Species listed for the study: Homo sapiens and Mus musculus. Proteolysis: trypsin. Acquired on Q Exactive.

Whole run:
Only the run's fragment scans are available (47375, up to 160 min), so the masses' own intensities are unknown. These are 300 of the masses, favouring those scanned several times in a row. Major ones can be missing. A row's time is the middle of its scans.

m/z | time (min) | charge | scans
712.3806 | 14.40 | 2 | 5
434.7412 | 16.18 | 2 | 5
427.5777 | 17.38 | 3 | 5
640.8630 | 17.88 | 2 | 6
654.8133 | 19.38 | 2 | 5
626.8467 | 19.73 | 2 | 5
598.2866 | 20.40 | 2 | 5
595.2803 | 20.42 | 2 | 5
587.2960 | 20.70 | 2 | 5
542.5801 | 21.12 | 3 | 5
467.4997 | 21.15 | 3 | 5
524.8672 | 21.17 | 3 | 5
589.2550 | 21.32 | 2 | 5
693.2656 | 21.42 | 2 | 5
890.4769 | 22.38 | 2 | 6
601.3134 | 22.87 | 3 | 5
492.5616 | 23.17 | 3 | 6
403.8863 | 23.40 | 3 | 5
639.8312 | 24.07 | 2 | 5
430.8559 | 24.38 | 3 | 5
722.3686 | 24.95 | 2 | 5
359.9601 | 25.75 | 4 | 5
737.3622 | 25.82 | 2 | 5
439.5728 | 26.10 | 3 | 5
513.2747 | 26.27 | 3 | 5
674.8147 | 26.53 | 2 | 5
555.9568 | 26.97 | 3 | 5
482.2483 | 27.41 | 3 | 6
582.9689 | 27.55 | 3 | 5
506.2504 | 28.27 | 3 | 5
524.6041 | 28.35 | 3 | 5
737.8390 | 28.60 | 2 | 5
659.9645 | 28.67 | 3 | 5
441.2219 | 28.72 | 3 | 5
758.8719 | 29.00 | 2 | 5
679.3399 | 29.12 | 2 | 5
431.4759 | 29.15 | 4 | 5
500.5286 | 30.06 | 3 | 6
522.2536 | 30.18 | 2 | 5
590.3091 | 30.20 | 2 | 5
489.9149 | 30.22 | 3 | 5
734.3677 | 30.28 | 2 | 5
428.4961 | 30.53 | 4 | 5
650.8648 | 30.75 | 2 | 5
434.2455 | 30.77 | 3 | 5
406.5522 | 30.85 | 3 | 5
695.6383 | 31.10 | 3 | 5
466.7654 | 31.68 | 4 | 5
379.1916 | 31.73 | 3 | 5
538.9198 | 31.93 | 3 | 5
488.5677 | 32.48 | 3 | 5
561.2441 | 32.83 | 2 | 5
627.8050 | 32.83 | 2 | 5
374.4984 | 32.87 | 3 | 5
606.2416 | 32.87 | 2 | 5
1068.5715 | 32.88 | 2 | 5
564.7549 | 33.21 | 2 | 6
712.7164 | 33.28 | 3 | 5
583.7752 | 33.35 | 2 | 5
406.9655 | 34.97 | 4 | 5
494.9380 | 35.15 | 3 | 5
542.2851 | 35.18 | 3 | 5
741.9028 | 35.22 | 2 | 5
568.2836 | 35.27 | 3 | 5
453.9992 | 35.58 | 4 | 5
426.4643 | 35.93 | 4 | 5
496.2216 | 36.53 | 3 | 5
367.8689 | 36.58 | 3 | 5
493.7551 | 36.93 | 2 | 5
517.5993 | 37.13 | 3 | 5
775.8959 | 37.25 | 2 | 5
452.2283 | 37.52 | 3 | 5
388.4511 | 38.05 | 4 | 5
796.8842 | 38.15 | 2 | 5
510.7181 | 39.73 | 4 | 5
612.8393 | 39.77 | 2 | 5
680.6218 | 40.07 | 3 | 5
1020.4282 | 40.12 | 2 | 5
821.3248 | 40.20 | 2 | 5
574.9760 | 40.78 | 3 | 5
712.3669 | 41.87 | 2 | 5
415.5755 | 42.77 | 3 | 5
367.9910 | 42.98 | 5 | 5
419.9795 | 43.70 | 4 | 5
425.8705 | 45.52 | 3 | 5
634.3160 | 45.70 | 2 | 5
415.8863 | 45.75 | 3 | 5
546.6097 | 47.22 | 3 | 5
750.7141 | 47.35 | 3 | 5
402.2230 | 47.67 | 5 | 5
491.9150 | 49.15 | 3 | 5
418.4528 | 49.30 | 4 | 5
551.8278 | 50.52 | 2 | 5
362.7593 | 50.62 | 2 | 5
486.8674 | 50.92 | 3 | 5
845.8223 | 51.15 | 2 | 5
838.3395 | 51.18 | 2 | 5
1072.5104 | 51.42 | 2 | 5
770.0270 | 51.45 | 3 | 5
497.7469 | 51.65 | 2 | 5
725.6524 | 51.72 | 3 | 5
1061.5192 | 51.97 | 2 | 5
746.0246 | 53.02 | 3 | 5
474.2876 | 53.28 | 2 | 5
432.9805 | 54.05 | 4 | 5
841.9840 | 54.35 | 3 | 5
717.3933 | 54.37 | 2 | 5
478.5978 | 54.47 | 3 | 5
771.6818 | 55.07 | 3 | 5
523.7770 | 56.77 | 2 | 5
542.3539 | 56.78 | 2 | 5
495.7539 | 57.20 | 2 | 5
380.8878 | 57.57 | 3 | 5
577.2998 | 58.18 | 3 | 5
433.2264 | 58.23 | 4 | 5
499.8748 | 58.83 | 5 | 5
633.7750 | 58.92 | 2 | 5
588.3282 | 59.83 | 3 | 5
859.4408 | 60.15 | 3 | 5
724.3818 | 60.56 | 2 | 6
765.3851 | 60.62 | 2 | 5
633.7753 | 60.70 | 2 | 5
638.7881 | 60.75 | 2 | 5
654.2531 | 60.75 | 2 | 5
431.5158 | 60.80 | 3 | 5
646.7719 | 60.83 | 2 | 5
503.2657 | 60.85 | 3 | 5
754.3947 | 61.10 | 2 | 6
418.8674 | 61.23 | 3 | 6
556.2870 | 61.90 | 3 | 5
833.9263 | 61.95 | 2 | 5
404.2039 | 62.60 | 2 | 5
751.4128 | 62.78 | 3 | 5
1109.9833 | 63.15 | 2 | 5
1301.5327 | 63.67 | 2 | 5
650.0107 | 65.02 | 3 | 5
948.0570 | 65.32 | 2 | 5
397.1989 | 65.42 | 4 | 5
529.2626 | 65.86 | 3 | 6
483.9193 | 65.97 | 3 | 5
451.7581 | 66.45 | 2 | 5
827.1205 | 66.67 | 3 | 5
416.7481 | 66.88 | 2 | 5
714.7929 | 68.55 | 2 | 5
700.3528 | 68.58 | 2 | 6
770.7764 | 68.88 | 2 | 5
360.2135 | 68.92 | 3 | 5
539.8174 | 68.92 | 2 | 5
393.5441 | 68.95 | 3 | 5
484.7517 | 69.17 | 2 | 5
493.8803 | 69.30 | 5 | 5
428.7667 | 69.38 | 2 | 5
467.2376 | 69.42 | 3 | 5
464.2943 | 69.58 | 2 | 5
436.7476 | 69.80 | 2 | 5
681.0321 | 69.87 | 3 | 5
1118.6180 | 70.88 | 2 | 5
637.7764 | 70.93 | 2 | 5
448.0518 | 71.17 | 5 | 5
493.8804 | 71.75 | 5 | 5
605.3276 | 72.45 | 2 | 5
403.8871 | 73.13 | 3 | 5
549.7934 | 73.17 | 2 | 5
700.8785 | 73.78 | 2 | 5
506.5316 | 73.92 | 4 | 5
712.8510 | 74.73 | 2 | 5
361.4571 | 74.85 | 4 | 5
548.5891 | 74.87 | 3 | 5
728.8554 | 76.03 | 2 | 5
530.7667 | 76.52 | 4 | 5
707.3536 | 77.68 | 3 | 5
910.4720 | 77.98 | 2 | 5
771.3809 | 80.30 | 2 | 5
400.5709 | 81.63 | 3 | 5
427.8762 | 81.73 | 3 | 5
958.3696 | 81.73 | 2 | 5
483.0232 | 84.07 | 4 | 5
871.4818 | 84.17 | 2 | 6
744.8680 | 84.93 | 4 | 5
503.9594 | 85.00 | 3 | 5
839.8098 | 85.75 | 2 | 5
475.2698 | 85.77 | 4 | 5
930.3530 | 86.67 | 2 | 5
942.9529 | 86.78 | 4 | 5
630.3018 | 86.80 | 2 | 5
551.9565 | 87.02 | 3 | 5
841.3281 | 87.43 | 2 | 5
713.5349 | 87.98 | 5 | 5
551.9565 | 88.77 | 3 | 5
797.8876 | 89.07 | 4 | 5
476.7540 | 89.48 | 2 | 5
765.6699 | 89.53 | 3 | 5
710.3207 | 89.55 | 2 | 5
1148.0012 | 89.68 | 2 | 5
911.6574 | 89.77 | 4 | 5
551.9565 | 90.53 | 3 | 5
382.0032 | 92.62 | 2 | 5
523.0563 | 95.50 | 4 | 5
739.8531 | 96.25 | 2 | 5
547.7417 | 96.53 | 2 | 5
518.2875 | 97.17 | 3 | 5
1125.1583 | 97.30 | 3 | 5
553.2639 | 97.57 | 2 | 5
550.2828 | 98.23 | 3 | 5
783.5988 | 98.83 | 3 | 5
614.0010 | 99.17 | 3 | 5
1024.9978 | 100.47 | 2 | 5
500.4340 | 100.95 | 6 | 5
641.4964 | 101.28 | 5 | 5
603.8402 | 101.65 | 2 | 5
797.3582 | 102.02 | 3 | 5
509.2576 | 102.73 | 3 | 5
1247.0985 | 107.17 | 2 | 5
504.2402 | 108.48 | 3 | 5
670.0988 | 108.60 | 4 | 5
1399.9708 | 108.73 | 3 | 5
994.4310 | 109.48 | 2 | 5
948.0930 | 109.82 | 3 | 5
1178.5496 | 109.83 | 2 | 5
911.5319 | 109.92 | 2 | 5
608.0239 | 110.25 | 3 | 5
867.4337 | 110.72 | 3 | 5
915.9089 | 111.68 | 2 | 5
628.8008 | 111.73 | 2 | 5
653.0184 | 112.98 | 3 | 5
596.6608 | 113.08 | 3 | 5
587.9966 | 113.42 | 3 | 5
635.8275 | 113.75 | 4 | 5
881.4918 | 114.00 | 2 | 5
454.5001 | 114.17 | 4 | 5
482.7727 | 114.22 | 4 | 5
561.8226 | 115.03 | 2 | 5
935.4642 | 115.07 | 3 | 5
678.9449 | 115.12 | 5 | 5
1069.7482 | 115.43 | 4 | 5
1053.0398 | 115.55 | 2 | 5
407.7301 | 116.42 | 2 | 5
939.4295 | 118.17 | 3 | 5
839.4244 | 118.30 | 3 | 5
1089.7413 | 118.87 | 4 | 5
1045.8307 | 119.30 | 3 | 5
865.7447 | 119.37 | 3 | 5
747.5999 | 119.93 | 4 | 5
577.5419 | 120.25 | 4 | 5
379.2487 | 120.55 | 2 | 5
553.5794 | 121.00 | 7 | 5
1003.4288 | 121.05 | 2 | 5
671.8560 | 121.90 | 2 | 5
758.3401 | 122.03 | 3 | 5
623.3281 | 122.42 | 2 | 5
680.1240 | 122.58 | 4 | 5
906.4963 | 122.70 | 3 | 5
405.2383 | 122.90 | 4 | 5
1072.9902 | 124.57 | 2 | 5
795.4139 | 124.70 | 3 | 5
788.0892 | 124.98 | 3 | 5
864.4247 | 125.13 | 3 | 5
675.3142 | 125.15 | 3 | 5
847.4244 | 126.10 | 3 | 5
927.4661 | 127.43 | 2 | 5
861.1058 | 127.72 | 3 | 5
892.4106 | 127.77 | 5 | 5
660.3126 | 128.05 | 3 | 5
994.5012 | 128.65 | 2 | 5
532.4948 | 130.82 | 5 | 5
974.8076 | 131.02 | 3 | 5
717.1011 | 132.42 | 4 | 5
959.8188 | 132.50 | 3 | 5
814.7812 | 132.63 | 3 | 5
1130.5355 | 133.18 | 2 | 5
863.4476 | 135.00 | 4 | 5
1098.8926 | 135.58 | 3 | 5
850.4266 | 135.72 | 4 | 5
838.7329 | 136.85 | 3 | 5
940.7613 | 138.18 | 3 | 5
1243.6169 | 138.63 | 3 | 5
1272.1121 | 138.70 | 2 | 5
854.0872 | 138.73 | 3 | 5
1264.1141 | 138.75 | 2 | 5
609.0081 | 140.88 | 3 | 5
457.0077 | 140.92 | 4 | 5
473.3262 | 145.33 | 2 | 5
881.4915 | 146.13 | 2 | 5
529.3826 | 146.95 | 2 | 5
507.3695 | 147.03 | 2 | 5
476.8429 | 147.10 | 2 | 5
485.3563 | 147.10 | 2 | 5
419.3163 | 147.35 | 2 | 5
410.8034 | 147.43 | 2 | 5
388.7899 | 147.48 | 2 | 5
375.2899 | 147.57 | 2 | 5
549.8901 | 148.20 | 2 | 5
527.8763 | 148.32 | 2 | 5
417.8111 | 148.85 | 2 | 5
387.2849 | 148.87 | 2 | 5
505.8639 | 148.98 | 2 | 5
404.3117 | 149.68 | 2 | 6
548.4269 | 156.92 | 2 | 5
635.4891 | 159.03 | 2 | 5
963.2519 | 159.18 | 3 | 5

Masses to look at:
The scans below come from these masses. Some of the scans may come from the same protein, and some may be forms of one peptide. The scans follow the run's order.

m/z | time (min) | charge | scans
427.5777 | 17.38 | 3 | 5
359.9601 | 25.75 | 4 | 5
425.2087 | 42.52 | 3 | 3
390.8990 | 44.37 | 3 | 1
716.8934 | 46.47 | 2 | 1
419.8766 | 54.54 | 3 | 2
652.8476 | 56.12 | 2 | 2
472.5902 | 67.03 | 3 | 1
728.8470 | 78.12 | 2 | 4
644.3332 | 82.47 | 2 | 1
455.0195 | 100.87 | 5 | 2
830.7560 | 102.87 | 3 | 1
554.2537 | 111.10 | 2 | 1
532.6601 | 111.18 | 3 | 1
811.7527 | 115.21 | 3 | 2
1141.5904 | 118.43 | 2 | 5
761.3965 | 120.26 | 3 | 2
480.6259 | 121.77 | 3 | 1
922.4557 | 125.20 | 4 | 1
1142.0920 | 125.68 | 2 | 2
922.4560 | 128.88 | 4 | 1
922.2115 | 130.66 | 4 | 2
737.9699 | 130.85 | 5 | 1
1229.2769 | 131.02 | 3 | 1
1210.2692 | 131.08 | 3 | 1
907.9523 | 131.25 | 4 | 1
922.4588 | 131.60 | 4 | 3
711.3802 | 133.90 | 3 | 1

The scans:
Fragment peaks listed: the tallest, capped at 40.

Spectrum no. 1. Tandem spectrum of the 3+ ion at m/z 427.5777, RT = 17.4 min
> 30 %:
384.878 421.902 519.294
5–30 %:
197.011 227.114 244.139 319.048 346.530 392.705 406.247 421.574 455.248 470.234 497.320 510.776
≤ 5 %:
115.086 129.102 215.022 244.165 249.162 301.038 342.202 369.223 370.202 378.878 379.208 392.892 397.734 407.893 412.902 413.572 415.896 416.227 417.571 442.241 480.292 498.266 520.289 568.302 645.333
Ions assigned:
244.165 → y2
497.320 → y4
249.162 → y4++
406.247 → y7++
519.294 → y9++
346.530 → y9+++
244.139 → b2
470.234 → b4
392.705 → b7++
129.102 → y1-H2O
480.292 → y4-NH3
397.734 → y7-NH3++
227.114 → b2-NH3
442.241 → a4
421.574 → p-H2O+++
421.902 → p-NH3+++
Suggested sequence: SRPETGRPRPK 90%

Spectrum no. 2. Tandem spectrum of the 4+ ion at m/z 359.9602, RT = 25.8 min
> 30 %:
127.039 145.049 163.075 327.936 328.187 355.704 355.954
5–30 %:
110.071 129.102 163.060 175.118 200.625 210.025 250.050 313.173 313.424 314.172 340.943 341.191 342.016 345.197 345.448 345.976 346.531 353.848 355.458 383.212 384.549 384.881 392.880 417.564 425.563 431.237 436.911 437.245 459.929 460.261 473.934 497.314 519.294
Ions assigned:
497.314 → y4
200.625 → b3++
314.172 → b8+++
519.294 → b9++
346.531 → b9+++
129.102 → y1-H2O
383.212 → b3-NH3
355.458 → p-H2O++++
355.704 → p-NH3++++
355.954 → p-NH3++++ M+1
Suggested sequence: RSRPETGRPRPK 90%

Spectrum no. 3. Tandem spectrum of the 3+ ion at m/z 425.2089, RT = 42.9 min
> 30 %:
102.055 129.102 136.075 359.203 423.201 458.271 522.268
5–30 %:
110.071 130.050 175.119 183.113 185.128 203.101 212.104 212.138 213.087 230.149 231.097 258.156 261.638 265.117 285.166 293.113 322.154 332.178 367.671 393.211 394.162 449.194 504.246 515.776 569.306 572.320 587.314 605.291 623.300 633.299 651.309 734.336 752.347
Ions assigned:
175.119 → y1
322.154 → y2
423.201 → y3
212.104 → y3++
522.268 → y4
261.638 → y4++
651.309 → y5
230.149 → b2
393.211 → b3
623.300 → b5
752.347 → b6
258.156 → y2-CH4SO
359.203 → y3-CH4SO
203.101 → y3-H2O++
458.271 → y4-CH4SO
587.314 → y5-CH4SO
633.299 → y5-H2O
212.138 → b2-H2O
504.246 → b4-H2O
605.291 → b5-H2O
734.336 → b6-H2O
367.671 → b6-H2O++
213.087 → int(ET-H2O)
231.097 → int(ET)
265.117 → int(YE-CO)
293.113 → int(YE)
394.162 → int(YET)
102.055 → E immonium
136.075 → Y immonium
Suggested sequence: TKYETEVTM(+15.99)R 98%

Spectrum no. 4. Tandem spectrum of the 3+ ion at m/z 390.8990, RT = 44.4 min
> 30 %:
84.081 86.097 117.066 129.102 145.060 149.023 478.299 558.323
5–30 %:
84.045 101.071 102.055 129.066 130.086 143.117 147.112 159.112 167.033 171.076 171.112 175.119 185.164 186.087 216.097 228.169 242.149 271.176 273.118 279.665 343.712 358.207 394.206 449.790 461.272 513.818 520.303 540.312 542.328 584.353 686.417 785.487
Ions assigned:
147.112 → y1
461.272 → y5
558.323 → y6
279.665 → y6++
686.417 → y7
343.712 → y7++
785.487 → y8
449.790 → y9++
129.102 → y1-H2O
130.086 → y1-NH3
228.169 → y2-H2O
540.312 → y6-H2O
216.097 → int(GAS)
84.045 → E-H2O immonium
84.081 → K-NH3 immonium
86.097 → L/I immonium
102.055 → E immonium
Suggested sequence: (+42.01)-TELVKPGASVK 90%

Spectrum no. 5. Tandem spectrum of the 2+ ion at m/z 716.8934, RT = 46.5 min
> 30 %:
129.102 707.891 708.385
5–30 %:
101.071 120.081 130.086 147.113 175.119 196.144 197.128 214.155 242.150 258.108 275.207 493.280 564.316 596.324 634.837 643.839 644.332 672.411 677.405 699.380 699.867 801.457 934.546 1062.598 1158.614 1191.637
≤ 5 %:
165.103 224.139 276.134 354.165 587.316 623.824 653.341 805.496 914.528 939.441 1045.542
Ions assigned:
147.113 → y1
275.207 → y2
493.280 → y4
564.316 → y5
677.405 → y6
805.496 → y7
934.546 → y8
1062.598 → y9
1191.637 → y10
596.324 → y10++
242.150 → b2
643.839 → b11++
129.102 → y1-H2O
130.086 → y1-NH3
587.316 → y10-H2O++
224.139 → b2-H2O
354.165 → b3-NH3
634.837 → b11-H2O++
101.071 → a1
214.155 → a2
707.891 → p-H2O++
708.385 → p-NH3++
258.108 → int(EQ)
Suggested sequence: QIEQEKLASMKK 99%

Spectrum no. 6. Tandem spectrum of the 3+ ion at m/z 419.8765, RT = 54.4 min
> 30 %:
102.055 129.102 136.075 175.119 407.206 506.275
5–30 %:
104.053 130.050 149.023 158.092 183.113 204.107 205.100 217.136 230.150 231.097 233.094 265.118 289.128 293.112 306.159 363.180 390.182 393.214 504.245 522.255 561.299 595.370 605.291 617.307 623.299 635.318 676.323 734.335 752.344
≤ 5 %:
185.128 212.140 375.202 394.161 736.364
Compared with scan 3, the neutral mass is about 16.00 Da lighter. Recurring here: scan 3's b2, b3, b5, b6 and y1. Shifted by that mass, divided by the ion's charge: scan 3's y2 to 306.159, y3 to 407.206, y3++ to 204.107, y4 to 506.275, y5 to 635.318.
Ions assigned:
175.119 → y1
306.159 → y2
407.206 → y3
204.107 → y3++
506.275 → y4
635.318 → y5
736.364 → y6
230.150 → b2
393.214 → b3
522.255 → b4
623.299 → b5
752.344 → b6
158.092 → y1-NH3
390.182 → y3-NH3
617.307 → y5-H2O
212.140 → b2-H2O
375.202 → b3-H2O
504.245 → b4-H2O
605.291 → b5-H2O
734.335 → b6-H2O
205.100 → int(TM-CO)
231.097 → int(ET)
233.094 → int(TM)
265.118 → int(YE-CO)
293.112 → int(YE)
394.161 → int(YET)
102.055 → E immonium
104.053 → M immonium
136.075 → Y immonium
Suggested sequence: TKYETEVTMR 98%

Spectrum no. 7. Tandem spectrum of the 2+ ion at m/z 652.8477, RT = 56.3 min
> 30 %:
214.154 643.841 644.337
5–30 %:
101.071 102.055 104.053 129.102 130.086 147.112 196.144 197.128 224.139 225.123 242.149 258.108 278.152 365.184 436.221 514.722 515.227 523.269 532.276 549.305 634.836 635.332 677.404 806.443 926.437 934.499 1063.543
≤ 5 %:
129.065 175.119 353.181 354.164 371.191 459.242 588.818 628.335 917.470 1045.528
Relative to scan 5, this peptide measures about 128.09 Da lighter. The peaks in common include scan 5's b2 and y1. Shifted by that mass: scan 5's y4 to 365.184 (y3 here), y5 to 436.221 (y4 here), y6 to 549.305 (y5 here), y7 to 677.404 (y6 here), y8 to 806.443 (y7 here).
Ions assigned:
147.112 → y1
278.152 → y2
365.184 → y3
436.221 → y4
549.305 → y5
677.404 → y6
806.443 → y7
934.499 → y8
1063.543 → y9
532.276 → y9++
588.818 → y10++
242.149 → b2
371.191 → b3
129.102 → y1-H2O
130.086 → y1-NH3
917.470 → y8-NH3
459.242 → y8-NH3++
1045.528 → y9-H2O
523.269 → y9-H2O++
224.139 → b2-H2O
225.123 → b2-NH3
353.181 → b3-H2O
354.164 → b3-NH3
101.071 → a1
214.154 → a2
643.841 → p-H2O++
644.337 → p-NH3++
258.108 → int(EQ)
102.055 → E immonium
104.053 → M immonium
Suggested sequence: QIEQEKLASMK 99%

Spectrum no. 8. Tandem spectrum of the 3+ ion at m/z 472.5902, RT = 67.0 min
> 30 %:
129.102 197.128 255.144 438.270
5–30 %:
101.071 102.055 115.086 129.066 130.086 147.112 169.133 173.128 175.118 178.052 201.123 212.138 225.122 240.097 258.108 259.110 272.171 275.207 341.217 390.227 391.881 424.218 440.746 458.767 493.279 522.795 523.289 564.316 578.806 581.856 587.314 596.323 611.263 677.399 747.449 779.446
Compared with scan 5, this peptide measures about 17.02 Da lighter. Recurring here: that scan's y1, y2, y4, y5, y6 and y10++. Shifted by that mass: that scan's b2 to 225.122.
Ions assigned:
147.112 → y1
275.207 → y2
493.279 → y4
564.316 → y5
677.399 → y6
596.323 → y10++
225.122 → b2
611.263 → b5
129.102 → y1-H2O
130.086 → y1-NH3
458.767 → y8-H2O++
522.795 → y9-H2O++
523.289 → y9-NH3++
587.314 → y10-H2O++
197.128 → a2
101.071 → Q immonium
102.055 → E immonium
Suggested sequence: (-17.03)-QIEQEKLASMKK 99%

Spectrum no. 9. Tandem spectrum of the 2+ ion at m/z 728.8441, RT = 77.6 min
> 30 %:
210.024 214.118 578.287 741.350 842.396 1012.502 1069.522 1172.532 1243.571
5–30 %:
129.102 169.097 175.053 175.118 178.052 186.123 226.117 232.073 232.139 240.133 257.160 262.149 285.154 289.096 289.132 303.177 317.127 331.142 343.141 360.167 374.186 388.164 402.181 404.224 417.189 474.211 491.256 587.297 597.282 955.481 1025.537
Ions assigned:
175.118 → y1
232.139 → y2
303.177 → y3
404.224 → y4
491.256 → y5
578.287 → y6
741.350 → y7
842.396 → y8
955.481 → y9
1012.502 → y10
1069.522 → y11
1172.532 → y12
1243.571 → y13
214.118 → b3
285.154 → b4
388.164 → b5
597.282 → b8-H2O
186.123 → a3
257.160 → a4
360.167 → a5
175.053 → int(AC)
232.073 → int(ACG)
289.096 → int(ACGG)
331.142 → int(GVAC)
Suggested sequence: GGVACGGLTYSSTAGR 99%

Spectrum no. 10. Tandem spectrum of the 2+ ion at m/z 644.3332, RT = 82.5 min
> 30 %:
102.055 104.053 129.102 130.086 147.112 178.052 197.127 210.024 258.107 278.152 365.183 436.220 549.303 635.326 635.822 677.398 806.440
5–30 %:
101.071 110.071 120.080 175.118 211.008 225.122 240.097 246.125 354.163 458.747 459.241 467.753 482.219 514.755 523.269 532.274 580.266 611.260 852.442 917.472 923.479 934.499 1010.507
Compared with scan 7, the neutral mass is about 17.03 Da lighter. The peaks in common include scan 7's y2, y3, y4, y5, y6, y7, y8 and y9++. Moved by the same mass: that scan's b2 to 225.122, b3 to 354.163.
Ions assigned:
147.112 → y1
278.152 → y2
365.183 → y3
436.220 → y4
549.303 → y5
677.398 → y6
806.440 → y7
934.499 → y8
467.753 → y8++
532.274 → y9++
225.122 → b2
354.163 → b3
482.219 → b4
611.260 → b5
852.442 → b7
923.479 → b8
1010.507 → b9
129.102 → y1-H2O
130.086 → y1-NH3
917.472 → y8-NH3
458.747 → y8-H2O++
459.241 → y8-NH3++
523.269 → y9-H2O++
197.127 → a2
635.326 → p-H2O++
635.822 → p-NH3++
240.097 → int(EQ-H2O)
258.107 → int(EQ)
101.071 → Q immonium
102.055 → E immonium
104.053 → M immonium
Suggested sequence: (-17.03)-QIEQEKLASMK 99%

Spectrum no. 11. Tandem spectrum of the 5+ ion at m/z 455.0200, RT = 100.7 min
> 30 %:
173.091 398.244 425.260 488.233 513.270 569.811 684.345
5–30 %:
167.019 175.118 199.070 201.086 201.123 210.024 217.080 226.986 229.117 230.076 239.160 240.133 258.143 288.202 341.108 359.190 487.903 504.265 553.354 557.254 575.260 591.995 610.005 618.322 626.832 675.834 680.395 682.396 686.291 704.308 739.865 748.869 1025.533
Ions assigned:
175.118 → y1
288.202 → y2
425.260 → y3
553.354 → y4
682.396 → y5
398.244 → y6++
1025.533 → y8
513.270 → y8++
569.811 → y9++
626.832 → y10++
684.345 → y11++
748.869 → y12++
258.143 → b2
359.190 → b3
488.233 → b4
575.260 → b5
704.308 → b6
504.265 → y8-H2O++
618.322 → y10-NH3++
675.834 → y11-NH3++
739.865 → y12-H2O++
240.133 → b2-H2O
557.254 → b5-H2O
686.291 → b6-H2O
173.091 → int(EA-CO)
199.070 → int(ES-H2O)
201.086 → int(EA)
201.123 → int(LD-CO)
217.080 → int(ES)
229.117 → int(LD)
230.076 → int(DN)
Suggested sequence: KETESEAEDNLDDLEKHLR 99%

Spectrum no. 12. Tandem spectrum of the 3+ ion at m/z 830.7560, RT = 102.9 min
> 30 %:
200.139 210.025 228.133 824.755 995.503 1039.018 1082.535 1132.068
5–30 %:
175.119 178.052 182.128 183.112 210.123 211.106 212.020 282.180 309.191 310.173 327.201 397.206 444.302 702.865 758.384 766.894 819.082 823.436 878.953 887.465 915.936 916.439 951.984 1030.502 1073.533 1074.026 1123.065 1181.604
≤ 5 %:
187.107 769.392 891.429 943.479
Ions assigned:
175.119 → y1
444.302 → y3
702.865 → y11++
766.894 → y12++
823.436 → y13++
887.465 → y14++
951.984 → y15++
995.503 → y16++
1039.018 → y17++
1082.535 → y18++
1132.068 → y19++
1181.604 → y20++
228.133 → b2
327.201 → b3
758.384 → y12-NH3++
878.953 → y14-NH3++
943.479 → y15-NH3++
1030.502 → y17-NH3++
1073.533 → y18-H2O++
1074.026 → y18-NH3++
1123.065 → y19-H2O++
210.123 → b2-H2O
211.106 → b2-NH3
309.191 → b3-H2O
310.173 → b3-NH3
397.206 → b4-NH3
200.139 → a2
824.755 → p-H2O+++
187.107 → int(VS)
Suggested sequence: QVVSSSEQLQSC(+57.02)QTEIIELRR 99%

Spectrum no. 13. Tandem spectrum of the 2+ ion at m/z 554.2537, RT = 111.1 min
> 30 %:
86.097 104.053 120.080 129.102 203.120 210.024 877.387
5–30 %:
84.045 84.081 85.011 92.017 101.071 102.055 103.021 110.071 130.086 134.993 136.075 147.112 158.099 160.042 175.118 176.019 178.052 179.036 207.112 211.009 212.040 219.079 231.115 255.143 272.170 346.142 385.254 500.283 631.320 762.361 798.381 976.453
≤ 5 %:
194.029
Ions assigned:
175.118 → y1
272.170 → y2
385.254 → y3
500.283 → y4
631.320 → y5
762.361 → y6
877.387 → y7
976.453 → y8
231.115 → b2
346.142 → b3
255.143 → y2-NH3
203.120 → a2
86.097 → L/I immonium
104.053 → M immonium
Suggested sequence: MVDMMDLPR 99%

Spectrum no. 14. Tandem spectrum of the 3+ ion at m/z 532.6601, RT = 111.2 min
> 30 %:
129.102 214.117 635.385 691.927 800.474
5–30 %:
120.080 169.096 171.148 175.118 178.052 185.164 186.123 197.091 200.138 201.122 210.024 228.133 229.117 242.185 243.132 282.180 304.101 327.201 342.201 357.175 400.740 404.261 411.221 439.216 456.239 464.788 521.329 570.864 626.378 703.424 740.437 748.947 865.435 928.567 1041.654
Ions assigned:
175.118 → y1
404.261 → y3
703.424 → y5
800.474 → y6
400.740 → y6++
928.567 → y7
464.788 → y7++
1041.654 → y8
521.329 → y8++
570.864 → y9++
635.385 → y10++
691.927 → y11++
748.947 → y12++
214.117 → b2
327.201 → b3
456.239 → b4
626.378 → y10-H2O++
740.437 → y12-NH3++
197.091 → b2-NH3
439.216 → b4-NH3
186.123 → a2
200.138 → int(NL-CO)
201.122 → int(EV-CO)
228.133 → int(NL)
229.117 → int(EV)
242.185 → int(IK)
243.132 → int(LE)
342.201 → int(LEV)
357.175 → int(NLE)
Suggested sequence: VNLEVIKPWITKR 99%

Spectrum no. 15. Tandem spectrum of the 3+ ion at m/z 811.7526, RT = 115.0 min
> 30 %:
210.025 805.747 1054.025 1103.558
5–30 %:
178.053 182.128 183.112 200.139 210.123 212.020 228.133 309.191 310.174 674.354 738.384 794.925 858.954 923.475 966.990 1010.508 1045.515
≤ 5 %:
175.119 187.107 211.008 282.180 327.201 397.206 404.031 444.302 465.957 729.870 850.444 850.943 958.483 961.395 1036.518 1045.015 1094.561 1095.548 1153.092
Against scan 12, this peptide measures about 57.01 Da lighter. Recurring here: that scan's b2, b3, y1 and y3. Moved by the same mass, divided by the ion's charge: that scan's y11++ to 674.354, y12++ to 738.384, y13++ to 794.925, y14++ to 858.954, y15++ to 923.475.
Ions assigned:
175.119 → y1
444.302 → y3
674.354 → y11++
738.384 → y12++
794.925 → y13++
858.954 → y14++
923.475 → y15++
966.990 → y16++
1010.508 → y17++
1054.025 → y18++
1103.558 → y19++
1153.092 → y20++
228.133 → b2
327.201 → b3
958.483 → b9
729.870 → y12-NH3++
850.444 → y14-NH3++
1045.015 → y18-H2O++
1045.515 → y18-NH3++
1094.561 → y19-H2O++
210.123 → b2-H2O
309.191 → b3-H2O
310.174 → b3-NH3
397.206 → b4-NH3
200.139 → a2
805.747 → p-H2O+++
187.107 → int(VS)
850.943 → y14-NH3++ M+1
Suggested sequence: QVVSSSEQLQSCQTEIIELRR 99%

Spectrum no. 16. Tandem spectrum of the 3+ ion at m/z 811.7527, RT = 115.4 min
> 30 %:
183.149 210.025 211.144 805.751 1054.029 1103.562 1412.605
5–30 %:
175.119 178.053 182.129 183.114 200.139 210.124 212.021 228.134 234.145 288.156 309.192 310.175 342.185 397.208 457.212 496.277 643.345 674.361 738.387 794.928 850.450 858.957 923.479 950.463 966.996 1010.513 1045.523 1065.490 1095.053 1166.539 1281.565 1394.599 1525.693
Same precursor as scan 15 and at about the same time. Shared peaks include scan 15's y12++, y13++, y14++, y15++, y16++, y17++, y18++ and y19++.
Ions assigned:
175.119 → y1
674.361 → y11++
738.387 → y12++
794.928 → y13++
858.957 → y14++
923.479 → y15++
966.996 → y16++
1010.513 → y17++
1054.029 → y18++
1103.562 → y19++
228.134 → b2
850.450 → y14-NH3++
1045.523 → y18-NH3++
1095.053 → y19-NH3++
210.124 → b2-H2O
309.192 → b3-H2O
310.175 → b3-NH3
397.208 → b4-NH3
200.139 → a2
805.751 → p-H2O+++
Suggested sequence: QVVSSSEQLQSCQTEIIELRR 99%

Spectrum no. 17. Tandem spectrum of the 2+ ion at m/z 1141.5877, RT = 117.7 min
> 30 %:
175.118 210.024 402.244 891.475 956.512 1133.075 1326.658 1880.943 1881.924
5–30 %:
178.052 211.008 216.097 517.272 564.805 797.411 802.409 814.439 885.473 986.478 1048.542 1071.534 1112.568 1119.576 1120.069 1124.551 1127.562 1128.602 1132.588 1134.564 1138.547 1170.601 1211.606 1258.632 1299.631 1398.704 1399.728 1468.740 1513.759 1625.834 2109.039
Ions assigned:
175.118 → y1
402.244 → y3
517.272 → y4
814.439 → y7
885.473 → y8
956.512 → y9
1071.534 → y10
1170.601 → y11
1299.631 → y12
1398.704 → y13
1625.834 → y15
891.475 → y16++
216.097 → b2
1112.568 → b10
1326.658 → b12
1468.740 → b14
1880.943 → b18
797.411 → y7-NH3
1132.588 → p-H2O++
1133.075 → p-NH3++
Suggested sequence: SQLGDRLNVEVDAAPTVDLNR 99%

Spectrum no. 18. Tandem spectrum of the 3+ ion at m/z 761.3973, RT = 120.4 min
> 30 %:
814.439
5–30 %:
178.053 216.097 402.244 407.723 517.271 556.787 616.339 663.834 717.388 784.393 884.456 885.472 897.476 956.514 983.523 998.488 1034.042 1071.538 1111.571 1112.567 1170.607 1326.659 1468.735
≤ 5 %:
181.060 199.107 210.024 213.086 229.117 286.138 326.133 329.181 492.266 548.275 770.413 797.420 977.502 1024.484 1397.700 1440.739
Same neutral mass as scan 17, in a different charge state, but 3 min later. Shared peaks include that scan's b14, y3, y4, y7, y8, y9, y10 and y11.
Ions assigned:
402.244 → y3
517.271 → y4
616.339 → y5
717.388 → y6
814.439 → y7
407.723 → y7++
885.472 → y8
956.514 → y9
1071.538 → y10
1170.607 → y11
977.502 → y18++
1034.042 → y19++
216.097 → b2
329.181 → b3
770.413 → b7
884.456 → b8
983.523 → b9
492.266 → b9++
1112.567 → b10
556.787 → b10++
1326.659 → b12
663.834 → b12++
1397.700 → b13
1468.735 → b14
797.420 → y7-NH3
548.275 → b10-NH3++
1440.739 → a14
199.107 → int(PT)
229.117 → int(VE)
286.138 → int(LGD)
Suggested sequence: SQLGDRLNVEVDAAPTVDLNR 99%

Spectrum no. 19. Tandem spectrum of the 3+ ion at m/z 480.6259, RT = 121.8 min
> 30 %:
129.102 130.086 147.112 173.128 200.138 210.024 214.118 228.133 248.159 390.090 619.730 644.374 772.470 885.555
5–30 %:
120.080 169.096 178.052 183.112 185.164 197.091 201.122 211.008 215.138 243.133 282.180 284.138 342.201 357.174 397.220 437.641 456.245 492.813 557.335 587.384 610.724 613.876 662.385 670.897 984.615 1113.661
Compared with scan 14, this peptide measures about 156.10 Da lighter. Shared peaks include that scan's b2 and b4. Shifted by that mass, divided by the ion's charge: that scan's y3 to 248.159 (y2 here), y6 to 644.374 (y5 here), y7 to 772.470 (y6 here), y8 to 885.555 (y7 here), y9++ to 492.813 (y8++ here).
Ions assigned:
147.112 → y1
248.159 → y2
644.374 → y5
772.470 → y6
885.555 → y7
984.615 → y8
492.813 → y8++
1113.661 → y9
557.335 → y9++
613.876 → y10++
670.897 → y11++
214.118 → b2
456.245 → b4
129.102 → y1-H2O
130.086 → y1-NH3
662.385 → y11-NH3++
197.091 → b2-NH3
200.138 → int(NL-CO)
215.138 → int(IT)
228.133 → int(NL)
243.133 → int(LE)
284.138 → int(PW)
342.201 → int(LEV)
357.174 → int(NLE)
397.220 → int(PWI)
Suggested sequence: VNLEVIKPWITK 99%

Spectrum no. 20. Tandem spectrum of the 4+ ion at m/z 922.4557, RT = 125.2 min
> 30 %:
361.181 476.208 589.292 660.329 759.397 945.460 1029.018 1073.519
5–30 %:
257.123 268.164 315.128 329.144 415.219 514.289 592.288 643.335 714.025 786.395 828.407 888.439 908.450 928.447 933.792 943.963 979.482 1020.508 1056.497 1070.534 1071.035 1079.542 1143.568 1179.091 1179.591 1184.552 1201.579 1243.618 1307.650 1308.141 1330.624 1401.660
Ions assigned:
361.181 → y3
476.208 → y4
589.292 → y5
660.329 → y6
759.397 → y7
888.439 → y8
945.460 → y9
1073.519 → y10
1201.579 → y11
1330.624 → y12
1401.660 → y13
415.219 → b4
514.289 → b5
643.335 → b6
828.407 → b8
908.450 → b16++
943.963 → b17++
979.482 → b18++
1029.018 → b19++
1079.542 → b20++
1143.568 → b21++
1179.091 → b22++
786.395 → b22+++
1243.618 → b23++
1307.650 → b24++
933.792 → b26+++
1056.497 → y10-NH3
1184.552 → y11-NH3
592.288 → y11-H2O++
268.164 → b3-H2O
1020.508 → b19-NH3++
1070.534 → b20-H2O++
1071.035 → b20-NH3++
257.123 → int(QQ)
315.128 → int(ENA)
329.144 → int(QAE)
1179.591 → b22++ M+1
1308.141 → b24++ M+1
Suggested sequence: LTAEVENAKC(+57.02)QNSKLEAAVTQAEQQGEVALN(+0.98)DAR 98%

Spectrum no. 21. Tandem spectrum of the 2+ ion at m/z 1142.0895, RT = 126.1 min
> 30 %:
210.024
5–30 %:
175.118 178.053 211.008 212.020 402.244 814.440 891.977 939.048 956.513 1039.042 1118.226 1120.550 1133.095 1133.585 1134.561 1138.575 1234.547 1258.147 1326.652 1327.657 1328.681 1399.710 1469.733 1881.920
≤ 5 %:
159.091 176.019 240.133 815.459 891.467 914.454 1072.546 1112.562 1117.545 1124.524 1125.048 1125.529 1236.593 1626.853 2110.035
Ions assigned: -
Suggested sequence: unidentified

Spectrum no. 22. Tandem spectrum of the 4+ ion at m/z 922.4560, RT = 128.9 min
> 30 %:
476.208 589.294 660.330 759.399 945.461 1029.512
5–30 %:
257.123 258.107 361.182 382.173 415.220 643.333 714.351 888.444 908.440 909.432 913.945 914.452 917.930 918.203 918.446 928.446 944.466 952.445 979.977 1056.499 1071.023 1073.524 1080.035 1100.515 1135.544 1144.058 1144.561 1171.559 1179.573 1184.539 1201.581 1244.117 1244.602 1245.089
The same precursor as scan 20, but 4 min later. Shared peaks include scan 20's y4, y5, y6, y7, y8, y9, y10 and y11.
Ions assigned:
361.182 → y3
476.208 → y4
589.294 → y5
660.330 → y6
759.399 → y7
888.444 → y8
945.461 → y9
1073.524 → y10
1201.581 → y11
415.220 → b4
643.333 → b6
1244.602 → b11
908.440 → b16++
1171.559 → b33+++
928.446 → y9-NH3
1056.499 → y10-NH3
1184.539 → y11-NH3
1071.023 → b20-NH3++
918.203 → p-NH3++++
257.123 → int(QQ)
258.107 → int(EQ)
Suggested sequence: LTAEVENAKC(+57.02)QNSKLEAAVTQAEQQGEVALN(+0.98)DAR 90%

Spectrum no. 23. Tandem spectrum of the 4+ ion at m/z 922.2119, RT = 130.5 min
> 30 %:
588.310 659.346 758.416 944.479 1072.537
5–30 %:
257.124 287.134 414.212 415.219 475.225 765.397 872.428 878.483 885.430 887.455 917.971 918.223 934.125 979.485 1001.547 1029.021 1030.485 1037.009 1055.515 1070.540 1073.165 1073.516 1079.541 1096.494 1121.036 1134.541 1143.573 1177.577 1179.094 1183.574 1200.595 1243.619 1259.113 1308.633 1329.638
Compared with scan 20, this peptide measures about 0.98 Da lighter. Recurring here: that scan's b4, b18++, b19++, b20++, b21++, b22++ and b23++. Shifted by that mass: scan 20's y4 to 475.225, y5 to 588.310, y6 to 659.346, y7 to 758.416, y8 to 887.455.
Ions assigned:
475.225 → y4
588.310 → y5
659.346 → y6
758.416 → y7
887.455 → y8
944.479 → y9
1072.537 → y10
1200.595 → y11
1329.638 → y12
415.219 → b4
979.485 → b18++
1029.021 → b19++
1079.541 → b20++
1143.573 → b21++
1179.094 → b22++
1243.619 → b23++
1055.515 → y10-NH3
1183.574 → y11-NH3
1070.540 → b20-H2O++
257.124 → int(QQ)
Suggested sequence: LTAEVENAKC(+57.02)QNSKLEAAVTQAEQQGEVALNDAR 90%

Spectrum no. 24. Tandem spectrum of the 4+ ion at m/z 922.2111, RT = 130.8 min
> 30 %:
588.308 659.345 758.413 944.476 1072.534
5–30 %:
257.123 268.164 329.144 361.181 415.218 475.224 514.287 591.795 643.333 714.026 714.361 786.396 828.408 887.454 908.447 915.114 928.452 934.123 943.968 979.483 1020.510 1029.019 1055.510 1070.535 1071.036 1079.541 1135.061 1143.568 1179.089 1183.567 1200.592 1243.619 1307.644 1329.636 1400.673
The same precursor as scan 23 and at about the same time. The peaks in common include scan 23's y5, y6, y7, y8, y9, y10, y11 and y12.
Ions assigned:
361.181 → y3
475.224 → y4
588.308 → y5
659.345 → y6
758.413 → y7
887.454 → y8
944.476 → y9
1072.534 → y10
1200.592 → y11
1329.636 → y12
1400.673 → y13
415.218 → b4
514.287 → b5
643.333 → b6
828.408 → b8
908.447 → b16++
943.968 → b17++
979.483 → b18++
1029.019 → b19++
1079.541 → b20++
1143.568 → b21++
1179.089 → b22++
786.396 → b22+++
1243.619 → b23++
1307.644 → b24++
1055.510 → y10-NH3
1183.567 → y11-NH3
591.795 → y11-H2O++
268.164 → b3-H2O
1020.510 → b19-NH3++
1070.535 → b20-H2O++
1071.036 → b20-NH3++
1135.061 → b21-NH3++
257.123 → int(QQ)
329.144 → int(QAE)
Suggested sequence: LTAEVENAKC(+57.02)QNSKLEAAVTQAEQQGEVALNDAR 99%

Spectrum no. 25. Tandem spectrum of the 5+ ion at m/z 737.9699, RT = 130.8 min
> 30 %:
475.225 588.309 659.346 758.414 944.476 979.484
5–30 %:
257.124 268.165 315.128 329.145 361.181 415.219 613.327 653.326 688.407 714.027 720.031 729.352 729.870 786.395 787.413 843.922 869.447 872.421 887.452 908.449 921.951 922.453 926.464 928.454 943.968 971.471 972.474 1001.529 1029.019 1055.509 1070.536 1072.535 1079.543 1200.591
The same neutral mass as scan 24, in a different charge state and at about the same time. Recurring here: that scan's y4, y5, y6, y7, y8, y9, y10 and y11.
Ions assigned:
361.181 → y3
475.225 → y4
588.309 → y5
659.346 → y6
758.414 → y7
887.452 → y8
944.476 → y9
1072.535 → y10
1200.591 → y11
415.219 → b4
843.922 → b15++
908.449 → b16++
943.968 → b17++
979.484 → b18++
653.326 → b18+++
1029.019 → b19++
1079.543 → b20++
720.031 → b20+++
786.395 → b22+++
869.447 → y8-H2O
926.464 → y9-H2O
1055.509 → y10-NH3
268.165 → b3-H2O
1070.536 → b20-H2O++
257.124 → int(QQ)
315.128 → int(ENA)
329.145 → int(QAE)
Suggested sequence: LTAEVENAKC(+57.02)QNSKLEAAVTQAEQQGEVALNDAR 99%

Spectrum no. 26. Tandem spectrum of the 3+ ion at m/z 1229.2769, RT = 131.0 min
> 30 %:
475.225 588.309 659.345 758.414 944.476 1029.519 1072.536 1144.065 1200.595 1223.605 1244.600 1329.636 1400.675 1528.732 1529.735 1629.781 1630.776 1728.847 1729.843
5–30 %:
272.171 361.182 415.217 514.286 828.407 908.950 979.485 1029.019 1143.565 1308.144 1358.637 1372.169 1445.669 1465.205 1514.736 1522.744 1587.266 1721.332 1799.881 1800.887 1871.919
Same neutral mass as scan 25, at another charge and at about the same time. Shared peaks include scan 25's y3, y4, y5, y6, y7, y9, y10 and y11.
Ions assigned:
361.182 → y3
475.225 → y4
588.309 → y5
659.345 → y6
758.414 → y7
944.476 → y9
1072.536 → y10
1200.595 → y11
1329.636 → y12
1400.675 → y13
1528.732 → y14
1629.781 → y15
1728.847 → y16
1799.881 → y17
415.217 → b4
514.286 → b5
828.407 → b8
1244.600 → b11
1358.637 → b12
1445.669 → b13
979.485 → b18++
1029.019 → b19++
1143.565 → b21++
1223.605 → p-NH3+++
1029.519 → b19++ M+1
1144.065 → b21++ M+1
1529.735 → y14 M+1
1630.776 → y15 M+1
1729.843 → y16 M+1
1800.887 → y17 M+1
Suggested sequence: LTAEVENAKC(+57.02)QNSKLEAAVTQAEQQGEVALNDAR 99%

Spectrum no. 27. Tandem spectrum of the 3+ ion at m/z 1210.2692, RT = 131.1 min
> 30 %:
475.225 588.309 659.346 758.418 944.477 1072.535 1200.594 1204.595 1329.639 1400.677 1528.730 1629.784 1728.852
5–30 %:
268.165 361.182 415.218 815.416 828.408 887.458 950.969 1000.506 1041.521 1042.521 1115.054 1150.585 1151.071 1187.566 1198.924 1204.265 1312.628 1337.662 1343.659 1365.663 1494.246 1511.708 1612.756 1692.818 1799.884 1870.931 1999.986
Against scan 26, the neutral mass is about 57.02 Da lighter. The peaks in common include scan 26's y10, y11, y12, y13, y14, y15, y16 and y17. Shifted by that mass, divided by the ion's charge: scan 26's b11 to 1187.566, b18++ to 950.969, b19++ to 1000.506, b21++ to 1115.054.
Ions assigned:
361.182 → y3
475.225 → y4
588.309 → y5
659.346 → y6
758.418 → y7
887.458 → y8
944.477 → y9
1072.535 → y10
1200.594 → y11
1329.639 → y12
1400.677 → y13
1528.730 → y14
1629.784 → y15
1728.852 → y16
1799.884 → y17
1870.931 → y18
415.218 → b4
828.408 → b8
1187.566 → b11
815.416 → b15++
950.969 → b18++
1000.506 → b19++
1115.054 → b21++
1150.585 → b22++
1511.708 → y14-NH3
1612.756 → y15-NH3
268.165 → b3-H2O
1042.521 → b20-NH3++
1204.265 → p-H2O+++
1204.595 → p-NH3+++
Suggested sequence: LTAEVENAKCQNSKLEAAVTQAEQQGEVALNDAR 99%

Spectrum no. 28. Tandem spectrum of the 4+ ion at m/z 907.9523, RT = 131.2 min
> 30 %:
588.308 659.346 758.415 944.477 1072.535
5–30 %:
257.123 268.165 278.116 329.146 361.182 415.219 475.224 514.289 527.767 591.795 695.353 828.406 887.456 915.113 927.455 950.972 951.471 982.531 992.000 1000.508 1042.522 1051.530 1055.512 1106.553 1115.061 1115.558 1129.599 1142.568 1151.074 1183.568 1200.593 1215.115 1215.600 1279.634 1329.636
The same neutral mass as scan 27, at another charge and at about the same time. The peaks in common include that scan's y5, y6, y7, y8, y9, y10, y11 and y12.
Ions assigned:
361.182 → y3
475.224 → y4
588.308 → y5
659.346 → y6
758.415 → y7
887.456 → y8
944.477 → y9
1072.535 → y10
1200.593 → y11
1329.636 → y12
415.219 → b4
514.289 → b5
828.406 → b8
950.972 → b18++
1000.508 → b19++
1115.061 → b21++
927.455 → y9-NH3
1055.512 → y10-NH3
527.767 → y10-H2O++
1183.568 → y11-NH3
591.795 → y11-H2O++
268.165 → b3-H2O
992.000 → b19-NH3++
1042.522 → b20-NH3++
1106.553 → b21-NH3++
257.123 → int(QQ)
329.146 → int(QAE)
951.471 → b18++ M+1
1115.558 → b21++ M+1
Suggested sequence: LTAEVENAKCQNSKLEAAVTQAEQQGEVALNDAR 90%

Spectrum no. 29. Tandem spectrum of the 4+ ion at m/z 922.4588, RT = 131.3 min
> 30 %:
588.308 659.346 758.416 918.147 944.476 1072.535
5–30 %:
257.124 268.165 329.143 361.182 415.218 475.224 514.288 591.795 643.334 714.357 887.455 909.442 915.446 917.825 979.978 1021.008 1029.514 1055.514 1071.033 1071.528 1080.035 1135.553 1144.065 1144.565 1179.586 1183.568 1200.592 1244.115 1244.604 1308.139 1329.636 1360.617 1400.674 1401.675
Same precursor as scan 22, but 2 min later. A modification may sit on another residue here, which would move the fragments between the two sites. Recurring here: scan 22's b4, b6, b11 and y3.
Ions assigned:
361.182 → y3
475.224 → y4
588.308 → y5
659.346 → y6
758.416 → y7
887.455 → y8
944.476 → y9
1072.535 → y10
1200.592 → y11
1329.636 → y12
1400.674 → y13
415.218 → b4
514.288 → b5
643.334 → b6
1244.604 → b11
979.978 → b18++
1029.514 → b19++
1080.035 → b20++
1144.065 → b21++
1179.586 → b22++
1244.115 → b23++
1308.139 → b24++
1071.528 → b30+++
1055.514 → y10-NH3
1183.568 → y11-NH3
591.795 → y11-H2O++
268.165 → b3-H2O
1021.008 → b19-NH3++
1071.033 → b20-H2O++
1135.553 → b21-NH3++
257.124 → int(QQ)
329.143 → int(QAE)
1144.565 → b21++ M+1
1401.675 → y13 M+1
Suggested sequence: LTAEVENAKC(+57.02)QN(+0.98)SKLEAAVTQAEQQGEVALNDAR 60%; or LTAEVEN(+0.98)AKC(+57.02)QNSKLEAAVTQAEQQGEVALNDAR 25%; or LTAEVENAKC(+57.02)Q(+0.98)NSKLEAAVTQAEQQGEVALNDAR 5%

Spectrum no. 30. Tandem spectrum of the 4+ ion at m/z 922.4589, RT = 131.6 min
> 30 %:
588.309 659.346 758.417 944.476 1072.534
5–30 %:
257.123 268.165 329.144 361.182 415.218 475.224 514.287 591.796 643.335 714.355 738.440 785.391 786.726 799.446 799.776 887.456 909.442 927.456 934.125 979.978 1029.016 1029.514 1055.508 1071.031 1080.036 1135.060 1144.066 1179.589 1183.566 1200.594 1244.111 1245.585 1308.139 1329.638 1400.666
The same precursor as scan 22, but 3 min later. A modification may sit on another residue here, which would move the fragments between the two sites. Shared peaks include that scan's b4, b6 and y3.
Ions assigned:
361.182 → y3
475.224 → y4
588.309 → y5
659.346 → y6
758.417 → y7
887.456 → y8
944.476 → y9
1072.534 → y10
1200.594 → y11
1329.638 → y12
1400.666 → y13
415.218 → b4
514.287 → b5
643.335 → b6
1245.585 → b11
979.978 → b18++
1029.514 → b19++
1080.036 → b20++
1144.066 → b21++
1179.589 → b22++
786.726 → b22+++
1244.111 → b23++
1308.139 → b24++
934.125 → b26+++
927.456 → y9-NH3
1055.508 → y10-NH3
1183.566 → y11-NH3
591.796 → y11-H2O++
268.165 → b3-H2O
1071.031 → b20-H2O++
1135.060 → b21-H2O++
257.123 → int(QQ)
329.144 → int(QAE)
Suggested sequence: LTAEVEN(+0.98)AKC(+57.02)QNSKLEAAVTQAEQQGEVALNDAR 55%; or LTAEVENAKC(+57.02)QN(+0.98)SKLEAAVTQAEQQGEVALNDAR 20%; or LTAEVENAKC(+57.02)Q(+0.98)NSKLEAAVTQAEQQGEVALNDAR 20%

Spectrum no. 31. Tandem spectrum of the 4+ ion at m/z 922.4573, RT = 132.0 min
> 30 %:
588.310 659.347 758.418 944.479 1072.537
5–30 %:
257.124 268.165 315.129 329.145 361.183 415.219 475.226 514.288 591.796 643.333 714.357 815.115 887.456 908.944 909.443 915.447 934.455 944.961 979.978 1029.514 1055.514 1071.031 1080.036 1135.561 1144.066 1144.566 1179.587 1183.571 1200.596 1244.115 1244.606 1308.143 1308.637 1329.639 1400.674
Same precursor as scan 22, but 3 min later. A modification may sit on another residue here, which would move the fragments between the two sites. The peaks in common include that scan's b4, b6, b11 and y3.
Ions assigned:
361.183 → y3
475.226 → y4
588.310 → y5
659.347 → y6
758.418 → y7
887.456 → y8
944.479 → y9
1072.537 → y10
1200.596 → y11
1329.639 → y12
1400.674 → y13
415.219 → b4
514.288 → b5
643.333 → b6
1244.606 → b11
908.944 → b16++
979.978 → b18++
1029.514 → b19++
1080.036 → b20++
1144.066 → b21++
1179.587 → b22++
1244.115 → b23++
1308.143 → b24++
1055.514 → y10-NH3
1183.571 → y11-NH3
591.796 → y11-H2O++
268.165 → b3-H2O
1071.031 → b20-H2O++
1135.561 → b21-NH3++
257.124 → int(QQ)
315.129 → int(ENA)
329.145 → int(QAE)
909.443 → b16++ M+1
1144.566 → b21++ M+1
1308.637 → b24++ M+1
Suggested sequence: LTAEVENAKC(+57.02)QN(+0.98)SKLEAAVTQAEQQGEVALNDAR 60%; or LTAEVEN(+0.98)AKC(+57.02)QNSKLEAAVTQAEQQGEVALNDAR 25%; or LTAEVENAKC(+57.02)Q(+0.98)NSKLEAAVTQAEQQGEVALNDAR 5%

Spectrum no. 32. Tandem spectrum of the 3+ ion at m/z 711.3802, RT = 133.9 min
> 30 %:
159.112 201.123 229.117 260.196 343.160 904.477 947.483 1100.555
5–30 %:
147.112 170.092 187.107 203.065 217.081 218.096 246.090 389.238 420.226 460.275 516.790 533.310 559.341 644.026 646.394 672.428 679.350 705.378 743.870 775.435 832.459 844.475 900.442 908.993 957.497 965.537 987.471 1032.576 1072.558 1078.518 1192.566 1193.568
Ions assigned:
147.112 → y1
260.196 → y2
420.226 → y3
533.310 → y4
646.394 → y5
775.435 → y6
904.477 → y7
1032.576 → y8
516.790 → y8++
844.475 → y14++
908.993 → y15++
965.537 → y16++
644.026 → y16+++
203.065 → b2
900.442 → b8
987.471 → b9
1100.555 → b10
679.350 → b12++
743.870 → b13++
1072.558 → a10
705.378 → p-H2O+++
201.123 → int(SL)
217.081 → int(ES)
Suggested sequence: SDLEARVESLKEELIC(+57.02)LK 99%
Another precursor seems to contribute: DLNMDC(+57.02)IVAEIK, 2+, precursor 710.85. Ions: b2 229.117, b3 343.160, y3 389.238, y4 460.275, y5 559.341, y6 672.428, y7 832.459, y8 947.483, y9 1078.518, y10 1192.566

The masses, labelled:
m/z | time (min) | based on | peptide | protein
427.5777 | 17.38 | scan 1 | SRPETGRPRPK | RPS10 (or a close relative)
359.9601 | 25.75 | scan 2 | RSRPETGRPRPK | RPS10 (or a close relative)
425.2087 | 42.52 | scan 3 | TKYETEVTM(+15.99)R | -
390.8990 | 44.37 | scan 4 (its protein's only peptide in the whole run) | (+42.01)-TELVKPGASVK | Ig heavy chain V region 23 (P01748) (rests on one peptide)
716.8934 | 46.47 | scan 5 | QIEQEKLASMKK | SRRM1
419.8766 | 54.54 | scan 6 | TKYETEVTMR | -
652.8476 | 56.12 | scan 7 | QIEQEKLASMK | SRRM1
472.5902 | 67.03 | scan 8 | (-17.03)-QIEQEKLASMKK | SRRM1
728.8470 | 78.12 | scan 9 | GGVACGGLTYSSTAGR | -
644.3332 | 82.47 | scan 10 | (-17.03)-QIEQEKLASMK | SRRM1
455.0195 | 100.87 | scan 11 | KETESEAEDNLDDLEKHLR | SRRM1
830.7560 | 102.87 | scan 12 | QVVSSSEQLQSC(+57.02)QTEIIELRR | -
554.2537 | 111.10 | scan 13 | MVDMMDLPR | RPA3
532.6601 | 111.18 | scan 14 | VNLEVIKPWITKR | SRRM1
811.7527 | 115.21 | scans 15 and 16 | QVVSSSEQLQSCQTEIIELRR | -
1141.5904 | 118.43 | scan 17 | SQLGDRLNVEVDAAPTVDLNR | -
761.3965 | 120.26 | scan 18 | SQLGDRLNVEVDAAPTVDLNR | -
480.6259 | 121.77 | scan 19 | VNLEVIKPWITK | SRRM1
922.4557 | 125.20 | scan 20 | LTAEVENAKC(+57.02)QNSKLEAAVTQAEQQGEVALN(+0.98)DAR | -
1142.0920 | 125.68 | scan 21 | not assigned | -
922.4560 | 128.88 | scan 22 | LTAEVENAKC(+57.02)QNSKLEAAVTQAEQQGEVALN(+0.98)DAR | -
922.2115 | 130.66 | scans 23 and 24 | LTAEVENAKC(+57.02)QNSKLEAAVTQAEQQGEVALNDAR | -
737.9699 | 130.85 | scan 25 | LTAEVENAKC(+57.02)QNSKLEAAVTQAEQQGEVALNDAR | -
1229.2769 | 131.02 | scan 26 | LTAEVENAKC(+57.02)QNSKLEAAVTQAEQQGEVALNDAR | -
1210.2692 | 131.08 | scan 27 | LTAEVENAKCQNSKLEAAVTQAEQQGEVALNDAR | -
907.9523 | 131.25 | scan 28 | LTAEVENAKCQNSKLEAAVTQAEQQGEVALNDAR | -
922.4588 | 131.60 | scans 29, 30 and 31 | LTAEVENAKC(+57.02)QN(+0.98)SKLEAAVTQAEQQGEVALNDAR (site uncertain) | -
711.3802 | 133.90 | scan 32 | SDLEARVESLKEELIC(+57.02)LK | -

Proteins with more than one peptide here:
- Scans 1 and 2: 2 peptides of Small ribosomal subunit protein eS10 (RPS10, P46783, Homo sapiens). These scans cover residues 96-107 of its 165 residues. Each could also come from a close relative.
- Scans 5, 7, 8, 10, 11, 14 and 19: 5 peptides of Serine/arginine repetitive matrix protein 1 (SRRM1, Q8IYB3, Homo sapiens). These scans cover residues 43-55, 135-146 and 870-888 of its 904 residues.